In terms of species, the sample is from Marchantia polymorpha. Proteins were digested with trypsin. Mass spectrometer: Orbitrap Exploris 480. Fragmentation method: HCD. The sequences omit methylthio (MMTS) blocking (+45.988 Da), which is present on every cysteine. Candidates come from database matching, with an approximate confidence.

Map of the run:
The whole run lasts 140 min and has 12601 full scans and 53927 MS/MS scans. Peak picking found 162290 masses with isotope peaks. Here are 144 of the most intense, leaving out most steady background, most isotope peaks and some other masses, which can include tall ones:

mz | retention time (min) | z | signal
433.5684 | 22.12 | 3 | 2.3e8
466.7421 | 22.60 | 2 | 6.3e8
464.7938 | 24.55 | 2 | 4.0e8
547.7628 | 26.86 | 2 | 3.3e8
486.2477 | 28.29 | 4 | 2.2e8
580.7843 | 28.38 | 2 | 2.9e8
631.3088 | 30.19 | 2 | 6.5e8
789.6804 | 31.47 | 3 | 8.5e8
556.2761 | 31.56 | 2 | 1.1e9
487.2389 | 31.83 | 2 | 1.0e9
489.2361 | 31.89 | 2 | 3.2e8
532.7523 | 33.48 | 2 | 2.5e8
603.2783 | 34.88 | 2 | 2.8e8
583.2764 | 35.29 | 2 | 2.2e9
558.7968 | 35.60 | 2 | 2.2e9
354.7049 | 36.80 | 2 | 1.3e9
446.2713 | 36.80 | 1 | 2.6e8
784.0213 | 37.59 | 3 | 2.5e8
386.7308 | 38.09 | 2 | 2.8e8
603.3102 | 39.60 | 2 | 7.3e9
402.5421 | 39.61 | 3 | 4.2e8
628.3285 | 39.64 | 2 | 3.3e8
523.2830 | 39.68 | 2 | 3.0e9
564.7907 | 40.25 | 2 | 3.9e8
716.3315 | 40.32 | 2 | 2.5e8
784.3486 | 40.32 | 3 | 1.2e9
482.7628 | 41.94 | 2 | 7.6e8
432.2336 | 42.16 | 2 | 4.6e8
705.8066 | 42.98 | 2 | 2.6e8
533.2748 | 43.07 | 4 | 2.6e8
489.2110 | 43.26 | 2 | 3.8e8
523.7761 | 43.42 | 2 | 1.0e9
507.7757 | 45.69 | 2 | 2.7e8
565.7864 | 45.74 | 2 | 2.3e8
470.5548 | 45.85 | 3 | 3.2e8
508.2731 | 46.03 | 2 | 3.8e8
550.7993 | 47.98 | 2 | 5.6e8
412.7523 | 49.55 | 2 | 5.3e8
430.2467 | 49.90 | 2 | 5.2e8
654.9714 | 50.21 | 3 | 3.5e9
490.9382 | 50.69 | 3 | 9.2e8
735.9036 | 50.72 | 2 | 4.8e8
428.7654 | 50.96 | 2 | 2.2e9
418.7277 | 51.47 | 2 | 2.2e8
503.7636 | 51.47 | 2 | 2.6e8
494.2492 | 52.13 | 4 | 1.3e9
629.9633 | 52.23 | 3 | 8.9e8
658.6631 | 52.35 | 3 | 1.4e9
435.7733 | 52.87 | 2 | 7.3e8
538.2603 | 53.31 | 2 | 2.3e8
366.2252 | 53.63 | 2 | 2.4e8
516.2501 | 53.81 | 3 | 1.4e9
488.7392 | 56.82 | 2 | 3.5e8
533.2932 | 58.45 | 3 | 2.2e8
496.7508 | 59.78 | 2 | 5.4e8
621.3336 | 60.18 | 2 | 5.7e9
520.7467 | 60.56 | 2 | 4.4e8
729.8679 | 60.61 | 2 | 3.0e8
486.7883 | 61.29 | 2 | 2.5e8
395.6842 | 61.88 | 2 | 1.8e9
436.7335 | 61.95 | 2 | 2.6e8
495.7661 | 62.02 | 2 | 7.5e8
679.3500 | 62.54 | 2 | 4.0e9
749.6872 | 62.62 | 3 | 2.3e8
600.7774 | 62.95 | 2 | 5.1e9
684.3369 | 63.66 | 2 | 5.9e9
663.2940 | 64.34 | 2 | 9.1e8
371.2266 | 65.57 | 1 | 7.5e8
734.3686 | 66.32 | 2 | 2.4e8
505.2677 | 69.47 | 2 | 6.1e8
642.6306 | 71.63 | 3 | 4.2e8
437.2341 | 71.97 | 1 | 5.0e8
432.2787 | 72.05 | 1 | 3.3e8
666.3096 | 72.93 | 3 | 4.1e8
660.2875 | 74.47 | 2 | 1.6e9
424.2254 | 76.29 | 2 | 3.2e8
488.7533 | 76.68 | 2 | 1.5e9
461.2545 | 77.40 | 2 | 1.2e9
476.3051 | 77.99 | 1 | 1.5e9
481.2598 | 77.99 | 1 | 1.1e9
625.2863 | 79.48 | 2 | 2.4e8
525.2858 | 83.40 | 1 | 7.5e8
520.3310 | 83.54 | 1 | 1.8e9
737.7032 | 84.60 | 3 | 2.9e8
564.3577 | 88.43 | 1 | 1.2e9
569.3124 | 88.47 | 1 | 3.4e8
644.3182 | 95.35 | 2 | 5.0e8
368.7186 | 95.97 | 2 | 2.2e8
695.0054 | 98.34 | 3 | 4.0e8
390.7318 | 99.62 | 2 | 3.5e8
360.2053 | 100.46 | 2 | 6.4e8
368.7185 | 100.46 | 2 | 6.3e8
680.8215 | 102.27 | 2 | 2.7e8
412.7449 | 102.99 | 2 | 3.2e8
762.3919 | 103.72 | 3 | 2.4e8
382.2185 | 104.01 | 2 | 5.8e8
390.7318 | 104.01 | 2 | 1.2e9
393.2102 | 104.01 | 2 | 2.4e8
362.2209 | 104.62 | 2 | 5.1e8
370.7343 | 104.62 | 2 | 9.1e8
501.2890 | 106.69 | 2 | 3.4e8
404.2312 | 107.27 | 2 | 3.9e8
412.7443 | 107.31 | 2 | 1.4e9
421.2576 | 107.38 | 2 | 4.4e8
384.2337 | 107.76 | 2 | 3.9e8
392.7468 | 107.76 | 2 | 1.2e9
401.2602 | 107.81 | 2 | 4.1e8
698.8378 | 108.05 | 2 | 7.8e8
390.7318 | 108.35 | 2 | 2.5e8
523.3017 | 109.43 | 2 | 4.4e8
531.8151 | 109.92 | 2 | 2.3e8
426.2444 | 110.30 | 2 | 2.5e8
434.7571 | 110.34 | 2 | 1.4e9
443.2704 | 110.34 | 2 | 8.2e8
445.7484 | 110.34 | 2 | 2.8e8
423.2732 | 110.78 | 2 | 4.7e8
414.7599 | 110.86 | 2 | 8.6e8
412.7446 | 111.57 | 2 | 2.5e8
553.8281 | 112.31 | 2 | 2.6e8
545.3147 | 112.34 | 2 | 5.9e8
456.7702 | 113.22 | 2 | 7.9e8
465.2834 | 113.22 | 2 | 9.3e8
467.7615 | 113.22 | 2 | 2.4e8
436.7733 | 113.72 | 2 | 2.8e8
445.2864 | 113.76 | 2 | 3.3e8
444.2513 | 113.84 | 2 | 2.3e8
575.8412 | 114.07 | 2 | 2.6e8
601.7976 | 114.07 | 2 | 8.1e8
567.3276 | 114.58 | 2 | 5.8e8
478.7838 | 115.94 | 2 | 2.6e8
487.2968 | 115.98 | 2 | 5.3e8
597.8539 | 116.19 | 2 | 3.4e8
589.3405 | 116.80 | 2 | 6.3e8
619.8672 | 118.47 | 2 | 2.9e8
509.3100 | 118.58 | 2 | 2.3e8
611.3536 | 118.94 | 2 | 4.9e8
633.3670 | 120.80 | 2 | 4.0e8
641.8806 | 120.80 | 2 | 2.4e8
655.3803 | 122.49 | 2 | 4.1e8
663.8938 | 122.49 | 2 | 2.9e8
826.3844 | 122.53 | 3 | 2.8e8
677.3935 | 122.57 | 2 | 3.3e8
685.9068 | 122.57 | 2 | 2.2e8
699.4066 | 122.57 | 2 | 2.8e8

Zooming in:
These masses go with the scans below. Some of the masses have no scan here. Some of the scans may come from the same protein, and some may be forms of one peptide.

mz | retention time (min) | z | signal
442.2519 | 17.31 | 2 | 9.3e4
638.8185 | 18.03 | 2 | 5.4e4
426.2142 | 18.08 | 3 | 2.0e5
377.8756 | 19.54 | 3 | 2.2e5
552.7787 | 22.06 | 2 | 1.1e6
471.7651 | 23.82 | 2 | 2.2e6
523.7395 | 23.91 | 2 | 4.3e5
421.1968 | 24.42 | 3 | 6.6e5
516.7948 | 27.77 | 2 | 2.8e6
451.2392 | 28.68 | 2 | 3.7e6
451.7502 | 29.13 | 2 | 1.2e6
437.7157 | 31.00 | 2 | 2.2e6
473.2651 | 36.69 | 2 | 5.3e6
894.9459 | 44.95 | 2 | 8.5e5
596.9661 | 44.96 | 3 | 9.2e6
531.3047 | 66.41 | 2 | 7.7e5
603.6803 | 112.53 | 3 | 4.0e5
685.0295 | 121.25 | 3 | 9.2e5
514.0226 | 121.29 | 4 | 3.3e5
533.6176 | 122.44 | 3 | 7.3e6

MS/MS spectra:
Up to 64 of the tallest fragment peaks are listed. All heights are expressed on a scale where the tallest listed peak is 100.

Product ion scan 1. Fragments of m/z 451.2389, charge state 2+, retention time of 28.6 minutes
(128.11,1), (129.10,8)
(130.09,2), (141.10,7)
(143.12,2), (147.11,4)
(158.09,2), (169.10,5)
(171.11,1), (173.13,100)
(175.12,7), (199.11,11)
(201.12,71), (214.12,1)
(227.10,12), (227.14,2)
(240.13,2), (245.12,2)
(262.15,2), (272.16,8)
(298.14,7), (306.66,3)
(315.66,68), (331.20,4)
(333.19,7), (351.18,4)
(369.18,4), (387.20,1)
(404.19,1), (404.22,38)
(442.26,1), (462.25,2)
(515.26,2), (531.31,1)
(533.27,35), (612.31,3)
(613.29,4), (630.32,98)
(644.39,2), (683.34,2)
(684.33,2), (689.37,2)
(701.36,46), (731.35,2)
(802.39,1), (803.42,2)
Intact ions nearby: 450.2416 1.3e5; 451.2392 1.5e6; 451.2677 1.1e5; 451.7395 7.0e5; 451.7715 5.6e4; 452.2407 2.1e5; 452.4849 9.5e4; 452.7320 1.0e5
Best candidate: SLAPAWEK (60%); else something else (40%)
From: protein disulfide-isomerase (AXG93_1793s1430, A0A176WGK3), if the peptide is right
Ion assignments:
y1 147.11
y4 533.27
y5 630.32
y5++ 315.66
y6 701.36
y6++ 351.18
b2 201.12
b3 272.16
y1-H2O 129.10
y1-NH3 130.09
y4-H2O 515.26
y5-H2O 612.31
y5-NH3 613.29
y5-H2O++ 306.66
y6-H2O 683.34
y6-NH3 684.33
a2 173.13
int AP-CO 141.10
int AP 169.10
int APA 240.13

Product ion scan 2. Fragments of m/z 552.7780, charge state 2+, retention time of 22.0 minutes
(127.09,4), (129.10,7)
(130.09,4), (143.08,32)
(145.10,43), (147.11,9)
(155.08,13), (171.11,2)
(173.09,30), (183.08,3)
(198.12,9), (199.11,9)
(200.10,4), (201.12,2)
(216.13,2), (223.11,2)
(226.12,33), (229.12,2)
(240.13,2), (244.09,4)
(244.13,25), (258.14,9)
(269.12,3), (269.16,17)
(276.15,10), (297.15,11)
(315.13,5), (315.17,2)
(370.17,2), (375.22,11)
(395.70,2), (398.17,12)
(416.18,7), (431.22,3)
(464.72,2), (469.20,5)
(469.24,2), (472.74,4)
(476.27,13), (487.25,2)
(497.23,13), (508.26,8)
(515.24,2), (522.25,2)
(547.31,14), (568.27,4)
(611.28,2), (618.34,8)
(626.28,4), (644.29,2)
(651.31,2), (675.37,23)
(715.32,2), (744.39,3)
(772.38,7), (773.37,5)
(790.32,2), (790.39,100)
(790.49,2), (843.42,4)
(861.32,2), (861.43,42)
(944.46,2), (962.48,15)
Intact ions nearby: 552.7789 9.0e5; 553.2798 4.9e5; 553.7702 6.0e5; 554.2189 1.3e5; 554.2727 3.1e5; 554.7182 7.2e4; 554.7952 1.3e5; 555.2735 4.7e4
Best candidate: AATAN[+0.9840]GAATVEK (99%)
From: Rhodanese domain-containing protein (Mp_5g05200, A0AAF6BF53)
Ion assignments:
y1 147.11
y2 276.15
y3 375.22
y4 476.27
y5 547.31
y6 618.34
y7 675.37
y8 790.39
y8++ 395.70
y9 861.43
y9++ 431.22
y10 962.48
b2 143.08
b3 244.13
b4 315.17
y1-H2O 129.10
y1-NH3 130.09
y2-H2O 258.14
y8-H2O 772.38
y8-NH3 773.37
y9-H2O 843.42
y10-H2O 944.46
y10-H2O++ 472.74
y11-H2O++ 508.26
b3-H2O 226.12
b4-H2O 297.15
b6-H2O 469.20
b8-H2O 611.28
a3 216.13
int AT-CO 145.10
int AT-H2O 155.08
int AT 173.09
int GAA 200.10
int TV 201.12
int VE 229.12
int AN[+0.9840]G 244.09
int AN[+0.9840]GA 315.13

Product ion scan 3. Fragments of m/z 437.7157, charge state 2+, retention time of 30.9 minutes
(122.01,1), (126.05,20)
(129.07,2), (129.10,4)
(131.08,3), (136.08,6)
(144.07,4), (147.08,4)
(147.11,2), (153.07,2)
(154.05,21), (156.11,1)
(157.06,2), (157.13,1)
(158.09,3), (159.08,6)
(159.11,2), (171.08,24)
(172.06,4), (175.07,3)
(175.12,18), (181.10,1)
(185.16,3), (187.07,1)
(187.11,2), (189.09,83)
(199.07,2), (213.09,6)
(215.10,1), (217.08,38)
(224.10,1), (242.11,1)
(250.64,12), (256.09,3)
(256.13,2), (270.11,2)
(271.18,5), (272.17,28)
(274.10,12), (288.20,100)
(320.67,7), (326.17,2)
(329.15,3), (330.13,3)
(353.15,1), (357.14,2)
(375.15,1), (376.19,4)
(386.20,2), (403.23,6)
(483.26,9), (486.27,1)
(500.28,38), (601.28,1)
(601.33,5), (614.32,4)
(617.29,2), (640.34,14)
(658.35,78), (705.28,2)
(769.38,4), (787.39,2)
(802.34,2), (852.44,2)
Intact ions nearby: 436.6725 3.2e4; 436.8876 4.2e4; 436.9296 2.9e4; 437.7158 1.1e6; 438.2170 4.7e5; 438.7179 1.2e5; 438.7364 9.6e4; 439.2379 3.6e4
Best candidate: SEGTPDLR (99%)
From: Rhodanese domain-containing protein (Mp_5g05200, A0AAF6BF53)
Ion assignments:
y1 175.12
y2 288.20
y3 403.23
y4 500.28
y4++ 250.64
y5 601.33
y6 658.35
y7 787.39
b2 217.08
b3 274.10
b4 375.15
y1-NH3 158.09
y2-NH3 271.18
y3-NH3 386.20
y4-NH3 483.26
y6-H2O 640.34
y6-H2O++ 320.67
y7-H2O 769.38
b2-H2O 199.07
b3-H2O 256.09
b4-H2O 357.14
a2 189.09
int GT-CO 131.08
int GT 159.08
int EG 187.07
int PD 213.09
int GTP 256.13
int PDL 326.17

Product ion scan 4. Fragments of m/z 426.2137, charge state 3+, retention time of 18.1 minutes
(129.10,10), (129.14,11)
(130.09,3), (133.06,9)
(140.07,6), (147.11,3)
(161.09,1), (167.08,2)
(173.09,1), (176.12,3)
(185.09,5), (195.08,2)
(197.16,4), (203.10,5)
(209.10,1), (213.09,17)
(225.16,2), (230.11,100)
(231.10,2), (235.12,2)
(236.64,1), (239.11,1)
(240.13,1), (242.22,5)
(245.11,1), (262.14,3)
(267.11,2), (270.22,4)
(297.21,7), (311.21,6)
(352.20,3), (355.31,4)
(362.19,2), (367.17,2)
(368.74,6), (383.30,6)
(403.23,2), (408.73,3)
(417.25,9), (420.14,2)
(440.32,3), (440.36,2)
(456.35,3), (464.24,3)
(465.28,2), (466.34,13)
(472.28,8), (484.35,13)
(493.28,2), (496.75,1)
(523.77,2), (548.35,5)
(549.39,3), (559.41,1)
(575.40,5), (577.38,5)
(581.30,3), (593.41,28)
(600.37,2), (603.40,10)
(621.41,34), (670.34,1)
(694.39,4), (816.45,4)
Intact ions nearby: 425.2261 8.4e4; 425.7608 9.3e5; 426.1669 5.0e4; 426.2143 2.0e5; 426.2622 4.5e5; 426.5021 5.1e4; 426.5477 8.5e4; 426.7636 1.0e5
Best candidate: ETTESEKPLDK (85%); else something else (15%)
From: Protein kinase domain-containing protein (AXG93_763s1420, A0A176WPR4)
Ion assignments:
y1 147.11
y2 262.14
y4 472.28
y4++ 236.64
y5 600.37
y7 816.45
y7++ 408.73
y9++ 523.77
b2 231.10
y1-H2O 129.10
y1-NH3 130.09
y2-NH3 245.11
y8-H2O++ 464.24
b2-H2O 213.09
a2 203.10

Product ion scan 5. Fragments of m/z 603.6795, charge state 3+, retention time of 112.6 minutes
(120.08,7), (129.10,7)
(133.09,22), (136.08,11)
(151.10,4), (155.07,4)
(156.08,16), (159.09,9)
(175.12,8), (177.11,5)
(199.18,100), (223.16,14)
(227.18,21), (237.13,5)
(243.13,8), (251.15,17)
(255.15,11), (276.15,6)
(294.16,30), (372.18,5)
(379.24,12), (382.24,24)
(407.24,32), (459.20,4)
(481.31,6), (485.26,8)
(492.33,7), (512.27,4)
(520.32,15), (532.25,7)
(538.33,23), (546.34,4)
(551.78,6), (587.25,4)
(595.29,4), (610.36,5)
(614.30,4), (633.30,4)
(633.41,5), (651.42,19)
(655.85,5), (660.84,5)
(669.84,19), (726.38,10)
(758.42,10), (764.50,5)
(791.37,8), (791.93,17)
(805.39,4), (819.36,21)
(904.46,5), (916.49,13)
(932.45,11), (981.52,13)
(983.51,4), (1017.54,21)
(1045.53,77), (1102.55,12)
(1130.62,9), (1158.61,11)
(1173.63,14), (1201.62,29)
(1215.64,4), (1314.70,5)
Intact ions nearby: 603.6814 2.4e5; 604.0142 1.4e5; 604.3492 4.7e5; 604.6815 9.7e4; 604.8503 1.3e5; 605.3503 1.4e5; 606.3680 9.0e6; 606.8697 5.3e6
Best candidate: LIYRPDTGEILGVHIL (99%)
From: Dihydrolipoyl dehydrogenase (AXG93_369s1030, A0A176VSI1)
Ion assignments:
y3 382.24
y4 481.31
y5 538.33
y6 651.42
y7 764.50
y14++ 791.93
b2 227.18
b4 546.34
b6 758.42
b8 916.49
b9 1045.53
b10 1158.61
a2 199.18
a9 1017.54
a10 1130.62
int HI-CO 223.16
int VH 237.13
int EI 243.13
int HI 251.15
int GVH 294.16
int LGVH 407.24
int YRPD 532.25
Y immonium 136.08

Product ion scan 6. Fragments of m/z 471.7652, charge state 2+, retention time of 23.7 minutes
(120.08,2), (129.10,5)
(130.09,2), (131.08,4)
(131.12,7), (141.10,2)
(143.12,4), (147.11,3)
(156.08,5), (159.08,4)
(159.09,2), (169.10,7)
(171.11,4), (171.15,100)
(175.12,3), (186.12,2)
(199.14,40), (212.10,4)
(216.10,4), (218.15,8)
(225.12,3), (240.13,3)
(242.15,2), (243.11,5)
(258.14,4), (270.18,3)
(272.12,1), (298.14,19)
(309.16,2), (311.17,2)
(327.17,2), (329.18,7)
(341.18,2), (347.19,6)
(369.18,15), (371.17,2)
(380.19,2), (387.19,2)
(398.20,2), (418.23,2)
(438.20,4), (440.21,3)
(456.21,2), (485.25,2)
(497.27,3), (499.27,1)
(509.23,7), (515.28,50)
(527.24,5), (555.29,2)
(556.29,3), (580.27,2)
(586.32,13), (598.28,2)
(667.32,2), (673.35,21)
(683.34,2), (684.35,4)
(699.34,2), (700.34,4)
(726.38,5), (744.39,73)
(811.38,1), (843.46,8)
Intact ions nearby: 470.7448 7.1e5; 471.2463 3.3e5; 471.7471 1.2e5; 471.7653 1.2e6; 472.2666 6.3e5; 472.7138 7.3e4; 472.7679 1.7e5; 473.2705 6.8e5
Best candidate: VVASAPAEAK (99%)
From: 1,3-beta-glucan synthase (Mp_3g24830, A0AAF6B4H1)
Ion assignments:
y1 147.11
y2 218.15
y3 347.19
y4 418.23
y5 515.28
y5++ 258.14
y6 586.32
y7 673.35
y8 744.39
y9 843.46
b2 199.14
b3 270.18
y1-H2O 129.10
y1-NH3 130.09
y3-H2O 329.18
y5-H2O 497.27
y8-H2O 726.38
a2 171.15
int AS-CO 131.08
int AP-CO 141.10
int VA-CO 143.12
int AS 159.08
int AP 169.10
int VA 171.11
int APA 240.13
int AEA 272.12
int PAE 298.14
int ASAP 327.17
int APAE 369.18

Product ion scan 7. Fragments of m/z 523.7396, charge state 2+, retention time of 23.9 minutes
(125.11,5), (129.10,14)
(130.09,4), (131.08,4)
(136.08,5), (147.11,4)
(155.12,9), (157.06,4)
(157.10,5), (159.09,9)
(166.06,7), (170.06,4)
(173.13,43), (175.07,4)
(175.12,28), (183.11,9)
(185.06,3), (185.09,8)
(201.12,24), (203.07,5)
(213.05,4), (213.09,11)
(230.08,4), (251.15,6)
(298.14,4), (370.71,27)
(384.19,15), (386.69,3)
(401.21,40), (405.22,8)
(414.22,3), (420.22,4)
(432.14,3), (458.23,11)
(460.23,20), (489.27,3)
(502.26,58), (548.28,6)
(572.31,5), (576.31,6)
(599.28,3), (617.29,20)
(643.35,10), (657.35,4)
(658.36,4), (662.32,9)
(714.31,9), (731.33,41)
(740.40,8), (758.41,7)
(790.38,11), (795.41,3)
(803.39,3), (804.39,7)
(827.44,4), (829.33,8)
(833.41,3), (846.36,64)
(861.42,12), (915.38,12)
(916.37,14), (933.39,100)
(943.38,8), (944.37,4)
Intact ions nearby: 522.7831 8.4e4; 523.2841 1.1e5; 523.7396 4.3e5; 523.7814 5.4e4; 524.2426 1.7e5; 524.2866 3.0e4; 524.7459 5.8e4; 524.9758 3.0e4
Best candidate: LSDNDTPER (99%)
From: Protein phosphatase (AXG93_1154s1080, A0A176WS36)
Ion assignments:
y1 175.12
y3 401.21
y4 502.26
y5 617.29
y6 731.33
y7 846.36
y8 933.39
b2 201.12
y3-NH3 384.19
y5-H2O 599.28
y6-NH3 714.31
y7-NH3 829.33
y8-H2O 915.38
y8-NH3 916.37
b2-H2O 183.11
b3-H2O 298.14
a2 173.13
int SD-CO 175.07
int SD-H2O 185.06
int SD 203.07
int DN 230.08
int SDND 432.14

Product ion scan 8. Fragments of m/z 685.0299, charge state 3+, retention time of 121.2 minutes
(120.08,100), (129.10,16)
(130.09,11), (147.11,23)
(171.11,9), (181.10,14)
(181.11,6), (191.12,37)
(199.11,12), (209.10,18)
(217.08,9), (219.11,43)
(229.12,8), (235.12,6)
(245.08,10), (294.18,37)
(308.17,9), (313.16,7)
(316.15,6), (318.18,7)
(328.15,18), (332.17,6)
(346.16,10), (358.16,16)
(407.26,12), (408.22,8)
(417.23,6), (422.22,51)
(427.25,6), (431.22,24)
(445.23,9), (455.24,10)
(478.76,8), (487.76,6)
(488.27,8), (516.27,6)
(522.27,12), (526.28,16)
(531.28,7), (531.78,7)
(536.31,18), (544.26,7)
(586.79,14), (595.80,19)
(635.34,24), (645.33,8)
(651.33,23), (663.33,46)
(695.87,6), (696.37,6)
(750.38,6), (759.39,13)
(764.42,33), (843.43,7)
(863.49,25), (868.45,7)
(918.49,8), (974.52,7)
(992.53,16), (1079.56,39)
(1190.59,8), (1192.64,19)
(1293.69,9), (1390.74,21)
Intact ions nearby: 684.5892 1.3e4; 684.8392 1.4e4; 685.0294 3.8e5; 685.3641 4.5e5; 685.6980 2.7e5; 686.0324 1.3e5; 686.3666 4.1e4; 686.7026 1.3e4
Best candidate: FAVHAHPTLSEVLDELFK (99%)
From: Dihydrolipoyl dehydrogenase (AXG93_369s1030, A0A176VSI1)
Ion assignments:
y1 147.11
y2 294.18
y3 407.26
y4 536.31
y5 651.33
y6 764.42
y7 863.49
y8 992.53
y9 1079.56
y10 1192.64
y11 1293.69
y12 1390.74
y12++ 695.87
y15++ 868.45
b2 219.11
b4 455.24
b5 526.28
b6 663.33
b6++ 332.17
b8++ 431.22
b9 974.52
b9++ 487.76
b10++ 531.28
b11 1190.59
b11++ 595.80
b12++ 645.33
b14++ 759.39
y1-H2O 129.10
y1-NH3 130.09
b8-H2O 843.43
b8-H2O++ 422.22
b9-H2O++ 478.76
b10-H2O++ 522.27
b11-H2O++ 586.79
b14-H2O++ 750.38
a2 191.12
a4 427.25
a6 635.34
int AV 171.11
int PT-H2O 181.10
int HA-CO 181.11
int PT 199.11
int HA 209.10
int SE 217.08
int EV 229.12
int HP 235.12
int DE 245.08
int AVH 308.17
int SEV 316.15
int HAH 346.16
int LDE 358.16
int VHAH 445.23
F immonium 120.08
b10++ isotope 531.78
y12++ isotope 696.37

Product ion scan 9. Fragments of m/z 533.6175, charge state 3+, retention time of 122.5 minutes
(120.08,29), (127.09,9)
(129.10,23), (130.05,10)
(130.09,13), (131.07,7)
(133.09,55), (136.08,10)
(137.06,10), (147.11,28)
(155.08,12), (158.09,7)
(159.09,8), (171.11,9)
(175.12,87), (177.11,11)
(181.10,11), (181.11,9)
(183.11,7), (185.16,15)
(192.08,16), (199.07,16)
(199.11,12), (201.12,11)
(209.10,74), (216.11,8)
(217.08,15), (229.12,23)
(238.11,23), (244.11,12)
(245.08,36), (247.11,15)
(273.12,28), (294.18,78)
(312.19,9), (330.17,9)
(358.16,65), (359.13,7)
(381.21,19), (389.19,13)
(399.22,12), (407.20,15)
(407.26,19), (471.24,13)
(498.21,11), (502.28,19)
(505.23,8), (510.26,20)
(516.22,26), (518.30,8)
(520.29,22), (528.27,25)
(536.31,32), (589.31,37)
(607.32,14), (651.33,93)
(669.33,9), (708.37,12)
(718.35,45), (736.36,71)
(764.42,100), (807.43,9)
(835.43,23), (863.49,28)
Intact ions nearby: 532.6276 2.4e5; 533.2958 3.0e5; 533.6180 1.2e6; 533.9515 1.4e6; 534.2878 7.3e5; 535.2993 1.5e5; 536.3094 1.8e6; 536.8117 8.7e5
Relative to scan 8, this peptide measures about 454.24 Da lighter. Shared peaks include scan 8's y1, y2, y3, y4, y5, y6 and y7. Shifted by that mass: scan 8's b6 to 209.10 (b2 here), b9 to 520.29 (b5 here), b11 to 736.36 (b7 here).
Best candidate: AHPTLSEVLDELFK (99%)
From: Dihydrolipoyl dehydrogenase (AXG93_369s1030, A0A176VSI1)
Ion assignments:
y1 147.11
y2 294.18
y3 407.26
y4 536.31
y5 651.33
y6 764.42
y7 863.49
b2 209.10
b4 407.20
b5 520.29
b6 607.32
b7 736.36
b8 835.43
y1-H2O 129.10
y1-NH3 130.09
y4-H2O 518.30
b4-H2O 389.19
b5-H2O 502.28
b6-H2O 589.31
b7-H2O 718.35
a2 181.11
a7 708.37
a8 807.43
int PT-CO 171.11
int PT-H2O 181.10
int LS-H2O 183.11
int SE-H2O 199.07
int PT 199.11
int LS 201.12
int SE 217.08
int EV 229.12
int DE 245.08
int PTL 312.19
int LSE 330.17
int LDE 358.16
int PTLS 399.22
int LDEL 471.24
int DELF 505.23
int PTLSE 528.27
F immonium 120.08

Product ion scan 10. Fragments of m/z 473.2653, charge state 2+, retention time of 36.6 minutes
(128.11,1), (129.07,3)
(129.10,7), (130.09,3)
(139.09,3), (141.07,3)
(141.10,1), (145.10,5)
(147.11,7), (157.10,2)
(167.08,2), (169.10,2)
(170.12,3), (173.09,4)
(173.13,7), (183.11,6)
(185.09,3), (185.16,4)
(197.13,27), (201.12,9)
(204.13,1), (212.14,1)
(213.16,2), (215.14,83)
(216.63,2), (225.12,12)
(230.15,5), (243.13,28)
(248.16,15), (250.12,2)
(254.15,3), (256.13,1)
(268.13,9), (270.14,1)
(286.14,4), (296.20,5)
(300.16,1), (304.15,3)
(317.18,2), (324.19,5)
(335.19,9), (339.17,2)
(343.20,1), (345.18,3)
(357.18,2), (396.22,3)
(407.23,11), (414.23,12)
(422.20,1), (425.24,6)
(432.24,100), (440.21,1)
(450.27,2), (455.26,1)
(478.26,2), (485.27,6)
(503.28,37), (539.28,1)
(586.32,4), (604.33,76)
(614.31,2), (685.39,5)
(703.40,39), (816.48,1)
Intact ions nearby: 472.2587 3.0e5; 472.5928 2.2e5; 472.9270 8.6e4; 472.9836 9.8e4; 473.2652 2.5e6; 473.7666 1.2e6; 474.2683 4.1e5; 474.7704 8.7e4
Best candidate: ELVTAPSTK (99%)
From: Rhodanese domain-containing protein (Mp_5g05200, A0AAF6BF53)
Ion assignments:
y1 147.11
y2 248.16
y3 335.19
y4 432.24
y4++ 216.63
y5 503.28
y6 604.33
y7 703.40
y8 816.48
b2 243.13
y1-H2O 129.10
y1-NH3 130.09
y2-H2O 230.15
y3-H2O 317.18
y4-H2O 414.23
y5-H2O 485.27
y6-H2O 586.32
y7-H2O 685.39
y7-H2O++ 343.20
b2-H2O 225.12
b3-H2O 324.19
b4-H2O 425.24
a2 215.14
int AP-CO 141.10
int TA-CO 145.10
int PS-CO 157.10
int PS-H2O 167.08
int AP 169.10
int TA 173.09
int VT-CO 173.13
int VT-H2O 183.11
int PS 185.09
int LV-CO 185.16
int VT 201.12
int LV 213.16
int APS 256.13
int PST-H2O 268.13
int TAP 270.14
int PST 286.14
int TAPS 357.18

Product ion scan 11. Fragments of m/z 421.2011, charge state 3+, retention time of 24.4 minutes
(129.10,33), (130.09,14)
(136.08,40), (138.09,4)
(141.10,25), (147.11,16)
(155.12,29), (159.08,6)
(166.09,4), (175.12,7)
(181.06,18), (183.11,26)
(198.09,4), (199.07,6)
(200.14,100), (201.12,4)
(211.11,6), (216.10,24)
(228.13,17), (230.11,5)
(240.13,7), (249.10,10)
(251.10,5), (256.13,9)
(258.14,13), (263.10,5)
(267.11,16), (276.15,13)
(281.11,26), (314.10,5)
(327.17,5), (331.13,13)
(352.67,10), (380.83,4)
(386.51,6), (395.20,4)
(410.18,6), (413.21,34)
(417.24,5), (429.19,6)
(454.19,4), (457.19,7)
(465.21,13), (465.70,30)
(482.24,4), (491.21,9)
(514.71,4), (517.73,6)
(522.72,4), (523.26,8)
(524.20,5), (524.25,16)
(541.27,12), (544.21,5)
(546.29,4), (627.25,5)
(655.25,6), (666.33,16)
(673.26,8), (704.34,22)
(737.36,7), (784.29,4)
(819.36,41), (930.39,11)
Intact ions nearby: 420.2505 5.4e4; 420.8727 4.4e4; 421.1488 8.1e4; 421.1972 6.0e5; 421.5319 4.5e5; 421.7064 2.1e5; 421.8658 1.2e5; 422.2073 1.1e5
Best candidate: NISQDYQHEK (90%)
From: Protein ARMADILLO REPEAT KINESIN1 (Mp_4g06510, A0AAF6B716)
Ion assignments:
y1 147.11
y2 276.15
y3 413.21
y4 541.27
y5 704.34
y5++ 352.67
y6 819.36
y6++ 410.18
y8++ 517.73
b2 228.13
y1-H2O 129.10
y1-NH3 130.09
y2-H2O 258.14
y3-H2O 395.20
y4-H2O 523.26
y4-NH3 524.25
y7-NH3 930.39
y7-H2O++ 465.21
y7-NH3++ 465.70
b2-NH3 211.11
a2 200.14
int IS-H2O 183.11
int SQ-H2O 198.09
int IS 201.12
int SQ 216.10
int HE-H2O 249.10
int HE 267.11
int SQD 331.13
int YQH 429.19
int DYQH 544.21
Y immonium 136.08

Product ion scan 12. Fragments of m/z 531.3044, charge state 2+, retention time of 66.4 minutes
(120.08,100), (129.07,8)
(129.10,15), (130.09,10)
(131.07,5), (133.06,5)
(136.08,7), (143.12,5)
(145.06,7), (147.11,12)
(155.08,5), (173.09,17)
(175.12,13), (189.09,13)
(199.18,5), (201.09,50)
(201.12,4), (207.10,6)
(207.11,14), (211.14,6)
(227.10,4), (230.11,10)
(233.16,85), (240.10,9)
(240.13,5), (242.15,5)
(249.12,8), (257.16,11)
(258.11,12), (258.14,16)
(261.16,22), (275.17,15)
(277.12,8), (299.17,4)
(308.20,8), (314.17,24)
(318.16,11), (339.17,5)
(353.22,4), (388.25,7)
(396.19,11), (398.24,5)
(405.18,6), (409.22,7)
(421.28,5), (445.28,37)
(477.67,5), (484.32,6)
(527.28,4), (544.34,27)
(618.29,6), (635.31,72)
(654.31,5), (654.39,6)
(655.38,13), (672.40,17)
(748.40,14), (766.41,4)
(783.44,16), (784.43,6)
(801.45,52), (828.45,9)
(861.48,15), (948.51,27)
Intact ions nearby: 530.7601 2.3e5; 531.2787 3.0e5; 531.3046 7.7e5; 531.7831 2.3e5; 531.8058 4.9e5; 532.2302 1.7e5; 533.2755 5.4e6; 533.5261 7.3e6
Best candidate: LFEQVGLQK (99%)
From: Protein ARMADILLO REPEAT KINESIN1 (Mp_4g06510, A0AAF6B716)
Ion assignments:
y1 147.11
y2 275.17
y3 388.25
y4 445.28
y5 544.34
y6 672.40
y7 801.45
y8 948.51
b2 261.16
y1-H2O 129.10
y1-NH3 130.09
y2-H2O 257.16
y2-NH3 258.14
y6-NH3 655.38
y7-H2O 783.44
a2 233.16
int EQ-CO 230.11
int EQ-H2O 240.10
int LQ 242.15
int FE-CO 249.12
int EQ 258.11
int FE 277.12
int GLQ 299.17
int QVGL 398.24
int FEQ 405.18
F immonium 120.08

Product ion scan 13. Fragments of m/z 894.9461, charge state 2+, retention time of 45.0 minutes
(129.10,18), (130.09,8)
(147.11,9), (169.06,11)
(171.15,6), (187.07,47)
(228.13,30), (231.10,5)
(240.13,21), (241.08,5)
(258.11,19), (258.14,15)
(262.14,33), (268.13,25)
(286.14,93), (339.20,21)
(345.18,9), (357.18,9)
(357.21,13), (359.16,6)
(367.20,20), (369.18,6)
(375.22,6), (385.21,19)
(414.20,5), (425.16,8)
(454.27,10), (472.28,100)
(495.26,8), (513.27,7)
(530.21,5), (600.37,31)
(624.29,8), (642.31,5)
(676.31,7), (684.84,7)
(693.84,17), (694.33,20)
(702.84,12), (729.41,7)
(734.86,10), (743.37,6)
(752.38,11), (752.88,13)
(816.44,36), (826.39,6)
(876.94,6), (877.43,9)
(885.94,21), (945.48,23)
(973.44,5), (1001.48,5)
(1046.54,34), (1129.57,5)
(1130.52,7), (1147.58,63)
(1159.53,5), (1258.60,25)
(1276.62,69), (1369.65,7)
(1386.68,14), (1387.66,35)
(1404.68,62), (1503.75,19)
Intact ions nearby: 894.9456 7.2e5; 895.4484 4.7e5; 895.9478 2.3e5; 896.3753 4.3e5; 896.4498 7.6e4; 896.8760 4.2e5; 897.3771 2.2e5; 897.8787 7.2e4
Against scan 4, this peptide measures about 512.26 Da heavier. Shared peaks include that scan's y1, y2, y4, y5 and y7.
Best candidate: EGVVQETTESEKPLDK (99%)
From: Protein kinase domain-containing protein (AXG93_763s1420, A0A176WPR4)
Ion assignments:
y1 147.11
y2 262.14
y3 375.22
y4 472.28
y5 600.37
y6 729.41
y7 816.44
y8 945.48
y9 1046.54
y10 1147.58
y11 1276.62
y12 1404.68
y12++ 702.84
y13 1503.75
y13++ 752.38
b2 187.07
b3 286.14
b4 385.21
b5 513.27
b6 642.31
b9 973.44
y1-H2O 129.10
y1-NH3 130.09
y3-H2O 357.21
y4-H2O 454.27
y10-H2O 1129.57
y12-H2O 1386.68
y12-NH3 1387.66
y12-H2O++ 693.84
y12-NH3++ 694.33
b2-H2O 169.06
b3-H2O 268.13
b4-H2O 367.20
b5-H2O 495.26
b6-H2O 624.29
b8-H2O 826.39
a3 258.14
precursor-H2O++ 885.94
int VQ 228.13
int ET 231.10
int QE 258.11
int SEK 345.18
int VQE 357.18
int QET 359.16
y13++ isotope 752.88

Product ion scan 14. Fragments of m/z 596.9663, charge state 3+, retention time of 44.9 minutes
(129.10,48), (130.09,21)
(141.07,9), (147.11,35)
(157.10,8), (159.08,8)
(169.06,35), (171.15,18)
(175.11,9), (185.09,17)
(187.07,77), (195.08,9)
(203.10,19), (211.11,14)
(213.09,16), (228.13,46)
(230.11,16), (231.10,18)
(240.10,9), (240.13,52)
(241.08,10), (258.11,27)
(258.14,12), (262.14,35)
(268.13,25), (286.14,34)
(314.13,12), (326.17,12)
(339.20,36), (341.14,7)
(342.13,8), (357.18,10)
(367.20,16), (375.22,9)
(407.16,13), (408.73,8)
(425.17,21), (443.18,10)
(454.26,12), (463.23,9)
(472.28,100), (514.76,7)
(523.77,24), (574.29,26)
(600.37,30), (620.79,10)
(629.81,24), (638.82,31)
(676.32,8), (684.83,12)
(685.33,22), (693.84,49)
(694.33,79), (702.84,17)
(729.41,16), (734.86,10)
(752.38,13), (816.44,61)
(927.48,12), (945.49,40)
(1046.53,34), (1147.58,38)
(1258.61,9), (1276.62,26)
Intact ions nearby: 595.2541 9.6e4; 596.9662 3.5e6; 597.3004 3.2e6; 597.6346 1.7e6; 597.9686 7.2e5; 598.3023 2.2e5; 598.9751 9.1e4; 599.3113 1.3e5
Same neutral mass as scan 13, at another charge and at about the same time. Recurring here: that scan's y6, y7, y8, y9, y10, y11, y12++ and y13++.
Best candidate: EGVVQETTESEKPLDK (99%)
From: Protein kinase domain-containing protein (AXG93_763s1420, A0A176WPR4)
Ion assignments:
y1 147.11
y2 262.14
y3 375.22
y4 472.28
y5 600.37
y6 729.41
y7 816.44
y7++ 408.73
y8 945.49
y9 1046.53
y9++ 523.77
y10 1147.58
y10++ 574.29
y11 1276.62
y11++ 638.82
y12++ 702.84
y13++ 752.38
b2 187.07
b3 286.14
y1-H2O 129.10
y1-NH3 130.09
y4-H2O 454.26
y8-H2O 927.48
y9-H2O++ 514.76
y11-H2O 1258.61
y11-H2O++ 629.81
y12-H2O++ 693.84
y12-NH3++ 694.33
b2-H2O 169.06
b3-H2O 268.13
b4-H2O 367.20
a2 159.08
a3 258.14
int GV 157.10
int TT-CO 175.11
int TT-H2O 185.09
int TT 203.10
int ET-H2O 213.09
int VQ 228.13
int QE-CO 230.11
int ET 231.10
int QE-H2O 240.10
int QE 258.11
int PLD 326.17
int VQE 357.18

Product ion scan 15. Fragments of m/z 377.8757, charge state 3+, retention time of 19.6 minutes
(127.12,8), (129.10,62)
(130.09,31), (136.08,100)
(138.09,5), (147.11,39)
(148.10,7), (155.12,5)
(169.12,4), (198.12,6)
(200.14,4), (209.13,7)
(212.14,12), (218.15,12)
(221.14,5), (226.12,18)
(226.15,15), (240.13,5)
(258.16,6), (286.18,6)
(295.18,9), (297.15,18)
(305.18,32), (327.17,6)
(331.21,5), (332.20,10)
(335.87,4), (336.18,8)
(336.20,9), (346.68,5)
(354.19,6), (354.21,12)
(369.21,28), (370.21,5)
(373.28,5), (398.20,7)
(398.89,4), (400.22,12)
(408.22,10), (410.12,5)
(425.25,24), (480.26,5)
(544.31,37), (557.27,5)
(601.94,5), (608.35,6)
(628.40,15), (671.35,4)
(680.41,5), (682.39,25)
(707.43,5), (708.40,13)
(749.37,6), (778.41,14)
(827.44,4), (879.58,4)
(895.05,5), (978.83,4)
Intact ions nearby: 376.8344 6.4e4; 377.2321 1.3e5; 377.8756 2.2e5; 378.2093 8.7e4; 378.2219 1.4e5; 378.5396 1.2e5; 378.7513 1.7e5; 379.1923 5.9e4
Best candidate: KPQAYGT[-18.0106]VSAK (85%); else something else (15%)
From: Rhodanese domain-containing protein (Mp_5g05200, A0AAF6BF53)
Ion assignments:
y1 147.11
y2 218.15
y3 305.18
y6 544.31
y7++ 354.19
y8 778.41
b2 226.15
b3 354.21
b4 425.25
b8 827.44
y1-H2O 129.10
y1-NH3 130.09
y2-H2O 200.14
b2-NH3 209.13
b3-H2O 336.20
b4-NH3 408.22
int PQ-CO 198.12
int PQ 226.12
int GT[-18.0106]V 240.13
int PQA 297.15
int GT[-18.0106]VS 327.17
Y immonium 136.08

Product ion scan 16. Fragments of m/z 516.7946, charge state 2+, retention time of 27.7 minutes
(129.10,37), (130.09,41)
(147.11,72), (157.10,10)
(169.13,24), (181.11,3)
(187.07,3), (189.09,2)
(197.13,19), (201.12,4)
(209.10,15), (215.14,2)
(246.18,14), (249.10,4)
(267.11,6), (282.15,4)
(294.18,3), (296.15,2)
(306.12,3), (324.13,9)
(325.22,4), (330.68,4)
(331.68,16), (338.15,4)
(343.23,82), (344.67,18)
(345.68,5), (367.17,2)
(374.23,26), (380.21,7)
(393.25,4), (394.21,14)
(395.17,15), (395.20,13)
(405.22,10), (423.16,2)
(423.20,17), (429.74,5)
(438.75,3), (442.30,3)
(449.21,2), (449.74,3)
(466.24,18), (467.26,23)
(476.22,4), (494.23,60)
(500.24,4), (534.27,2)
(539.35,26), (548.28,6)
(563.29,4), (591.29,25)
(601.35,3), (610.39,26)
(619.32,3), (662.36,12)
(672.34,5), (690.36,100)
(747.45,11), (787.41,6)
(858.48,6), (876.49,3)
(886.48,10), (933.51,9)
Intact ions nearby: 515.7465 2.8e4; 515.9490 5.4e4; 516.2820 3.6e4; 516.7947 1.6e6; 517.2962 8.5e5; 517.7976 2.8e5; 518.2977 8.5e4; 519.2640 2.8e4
Best candidate: VGEHAPVPVK (99%)
From: Dihydrolipoyl dehydrogenase (AXG93_369s1030, A0A176VSI1)
Ion assignments:
y1 147.11
y2 246.18
y3 343.23
y4 442.30
y5 539.35
y6 610.39
y7 747.45
y7++ 374.23
y8 876.49
y8++ 438.75
y9 933.51
y9++ 467.26
b2 157.10
b4 423.20
b5 494.23
b6 591.29
b6++ 296.15
b7 690.36
b7++ 345.68
b8 787.41
b8++ 394.21
b9 886.48
y1-NH3 130.09
y3-H2O 325.22
y8-H2O 858.48
y8-H2O++ 429.74
b5-H2O 476.22
b7-H2O 672.34
a2 129.10
a4 395.20
a5 466.24
a6 563.29
a7 662.36
int PV-CO 169.13
int HA-CO 181.11
int GE 187.07
int PV 197.13
int HA 209.10
int EH-H2O 249.10
int EH 267.11
int PVP 294.18
int GEH-H2O 306.12
int GEH 324.13
int EHA 338.15
int PVPV 393.25
int GEHA 395.17
int HAPV 405.22

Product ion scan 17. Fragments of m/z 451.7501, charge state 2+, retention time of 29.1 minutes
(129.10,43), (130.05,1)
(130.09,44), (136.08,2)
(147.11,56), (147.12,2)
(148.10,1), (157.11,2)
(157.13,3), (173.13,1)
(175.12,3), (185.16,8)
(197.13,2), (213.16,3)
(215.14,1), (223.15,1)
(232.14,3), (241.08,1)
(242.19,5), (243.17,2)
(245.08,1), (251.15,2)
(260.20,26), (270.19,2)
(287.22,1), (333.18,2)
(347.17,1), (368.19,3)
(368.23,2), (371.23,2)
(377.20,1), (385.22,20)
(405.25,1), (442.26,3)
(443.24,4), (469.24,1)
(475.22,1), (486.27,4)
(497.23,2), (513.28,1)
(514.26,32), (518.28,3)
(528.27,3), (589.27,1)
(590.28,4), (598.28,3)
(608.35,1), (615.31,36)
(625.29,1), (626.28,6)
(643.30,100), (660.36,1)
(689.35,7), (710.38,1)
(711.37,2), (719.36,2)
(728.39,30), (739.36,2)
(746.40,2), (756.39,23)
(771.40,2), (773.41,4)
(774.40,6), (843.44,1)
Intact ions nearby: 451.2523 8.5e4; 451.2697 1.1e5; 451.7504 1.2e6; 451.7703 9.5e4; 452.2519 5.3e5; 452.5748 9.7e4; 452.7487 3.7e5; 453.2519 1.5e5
Best candidate: RIDEELK (50%); else RLDEELK (50%)
From: Protein ARMADILLO REPEAT KINESIN1 (Mp_4g06510, A0AAF6B716)
Ion assignments for the first candidate:
y1 147.11
y2 260.20
y4 518.28
y6 746.40
b2 270.19
b3 385.22
b4 514.26
b5 643.30
b6 756.39
y1-H2O 129.10
y1-NH3 130.09
y2-H2O 242.19
y2-NH3 243.17
y3-H2O 371.23
b3-NH3 368.19
b4-NH3 497.23
b5-H2O 625.29
b5-NH3 626.28
b6-NH3 739.36
a4 486.27
a5 615.31
a6 728.39
precursor-NH3++ 443.24
int DE 245.08

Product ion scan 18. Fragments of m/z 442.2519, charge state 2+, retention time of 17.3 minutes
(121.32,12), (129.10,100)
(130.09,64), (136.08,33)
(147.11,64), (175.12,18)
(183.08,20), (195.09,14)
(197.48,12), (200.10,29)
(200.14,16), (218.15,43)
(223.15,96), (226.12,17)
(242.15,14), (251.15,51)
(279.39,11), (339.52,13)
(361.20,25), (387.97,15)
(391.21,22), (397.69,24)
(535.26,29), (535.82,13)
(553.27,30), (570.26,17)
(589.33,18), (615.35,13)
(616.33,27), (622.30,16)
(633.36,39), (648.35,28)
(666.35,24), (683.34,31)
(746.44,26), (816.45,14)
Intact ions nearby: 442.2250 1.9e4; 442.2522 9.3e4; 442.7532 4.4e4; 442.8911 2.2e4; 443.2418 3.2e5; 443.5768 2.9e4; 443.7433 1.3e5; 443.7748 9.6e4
Best candidate: HIQSSLAK (98%)
From: Protein kinase domain-containing protein (AXG93_763s1420, A0A176WPR4)
Ion assignments:
y1 147.11
y2 218.15
y6 633.36
y7 746.44
b2 251.15
b5 553.27
b6 666.35
y1-H2O 129.10
y1-NH3 130.09
y2-H2O 200.14
y6-H2O 615.35
y6-NH3 616.33
b3-H2O 361.20
b5-H2O 535.26
b6-H2O 648.35
a2 223.15
int IQ 242.15

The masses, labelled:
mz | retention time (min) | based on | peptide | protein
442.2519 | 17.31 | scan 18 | HIQSSLAK | Protein kinase domain-containing protein (A0A176WPR4)
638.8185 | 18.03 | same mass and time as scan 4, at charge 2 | ETTESEKPLDK | Protein kinase domain-containing protein (A0A176WPR4)
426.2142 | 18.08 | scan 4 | ETTESEKPLDK | Protein kinase domain-containing protein (A0A176WPR4)
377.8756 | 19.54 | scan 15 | KPQAYGT[-18.0106]VSAK | Rhodanese domain-containing protein (A0AAF6BF53)
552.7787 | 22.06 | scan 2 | AATAN[+0.9840]GAATVEK | Rhodanese domain-containing protein (A0AAF6BF53)
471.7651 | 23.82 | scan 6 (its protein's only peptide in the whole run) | VVASAPAEAK | 1,3-beta-glucan synthase (A0AAF6B4H1) (rests on one peptide)
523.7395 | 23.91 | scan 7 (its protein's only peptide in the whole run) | LSDNDTPER | Protein phosphatase (A0A176WS36) (rests on one peptide)
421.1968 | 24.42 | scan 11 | NISQDYQHEK | Protein ARMADILLO REPEAT KINESIN1 (A0AAF6B716)
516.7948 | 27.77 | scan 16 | VGEHAPVPVK | Dihydrolipoyl dehydrogenase (A0A176VSI1)
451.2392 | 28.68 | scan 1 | SLAPAWEK (uncertain) | protein disulfide-isomerase (A0A176WGK3), if the peptide is right
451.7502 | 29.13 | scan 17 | RIDEELK (I or L uncertain) | Protein ARMADILLO REPEAT KINESIN1 (A0AAF6B716)
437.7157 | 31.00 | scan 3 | SEGTPDLR | Rhodanese domain-containing protein (A0AAF6BF53)
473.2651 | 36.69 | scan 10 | ELVTAPSTK | Rhodanese domain-containing protein (A0AAF6BF53)
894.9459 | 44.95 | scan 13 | EGVVQETTESEKPLDK | Protein kinase domain-containing protein (A0A176WPR4)
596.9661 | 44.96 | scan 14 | EGVVQETTESEKPLDK | Protein kinase domain-containing protein (A0A176WPR4)
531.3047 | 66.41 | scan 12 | LFEQVGLQK | Protein ARMADILLO REPEAT KINESIN1 (A0AAF6B716)
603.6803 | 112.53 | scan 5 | LIYRPDTGEILGVHIL | Dihydrolipoyl dehydrogenase (A0A176VSI1)
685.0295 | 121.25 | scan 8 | FAVHAHPTLSEVLDELFK | Dihydrolipoyl dehydrogenase (A0A176VSI1)
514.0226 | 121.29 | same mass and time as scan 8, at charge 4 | FAVHAHPTLSEVLDELFK | Dihydrolipoyl dehydrogenase (A0A176VSI1)
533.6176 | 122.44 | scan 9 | AHPTLSEVLDELFK | Dihydrolipoyl dehydrogenase (A0A176VSI1)

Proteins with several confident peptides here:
- Scans 2, 3, 10 and 15: 4 peptides of Rhodanese domain-containing protein (Mp_5g05200, A0AAF6BF53). These scans cover residues 163-173, 199-206, 397-408 and 496-504 of its 533 residues.
- Scans 4, 13, 14 and 18: 3 peptides of Protein kinase domain-containing protein (AXG93_763s1420, A0A176WPR4). These scans cover residues 81-88 and 97-112 of its 634 residues.
- Scans 5, 8, 9 and 16: 4 peptides of Dihydrolipoyl dehydrogenase (AXG93_369s1030, A0A176VSI1). These scans cover residues 503-518, 544-561 and 565-574 of its 580 residues.
- Scans 11, 12 and 17: 3 peptides of Protein ARMADILLO REPEAT KINESIN1 (Mp_4g06510, A0AAF6B716). These scans cover residues 523-532, 667-673 and 741-749 of its 1003 residues.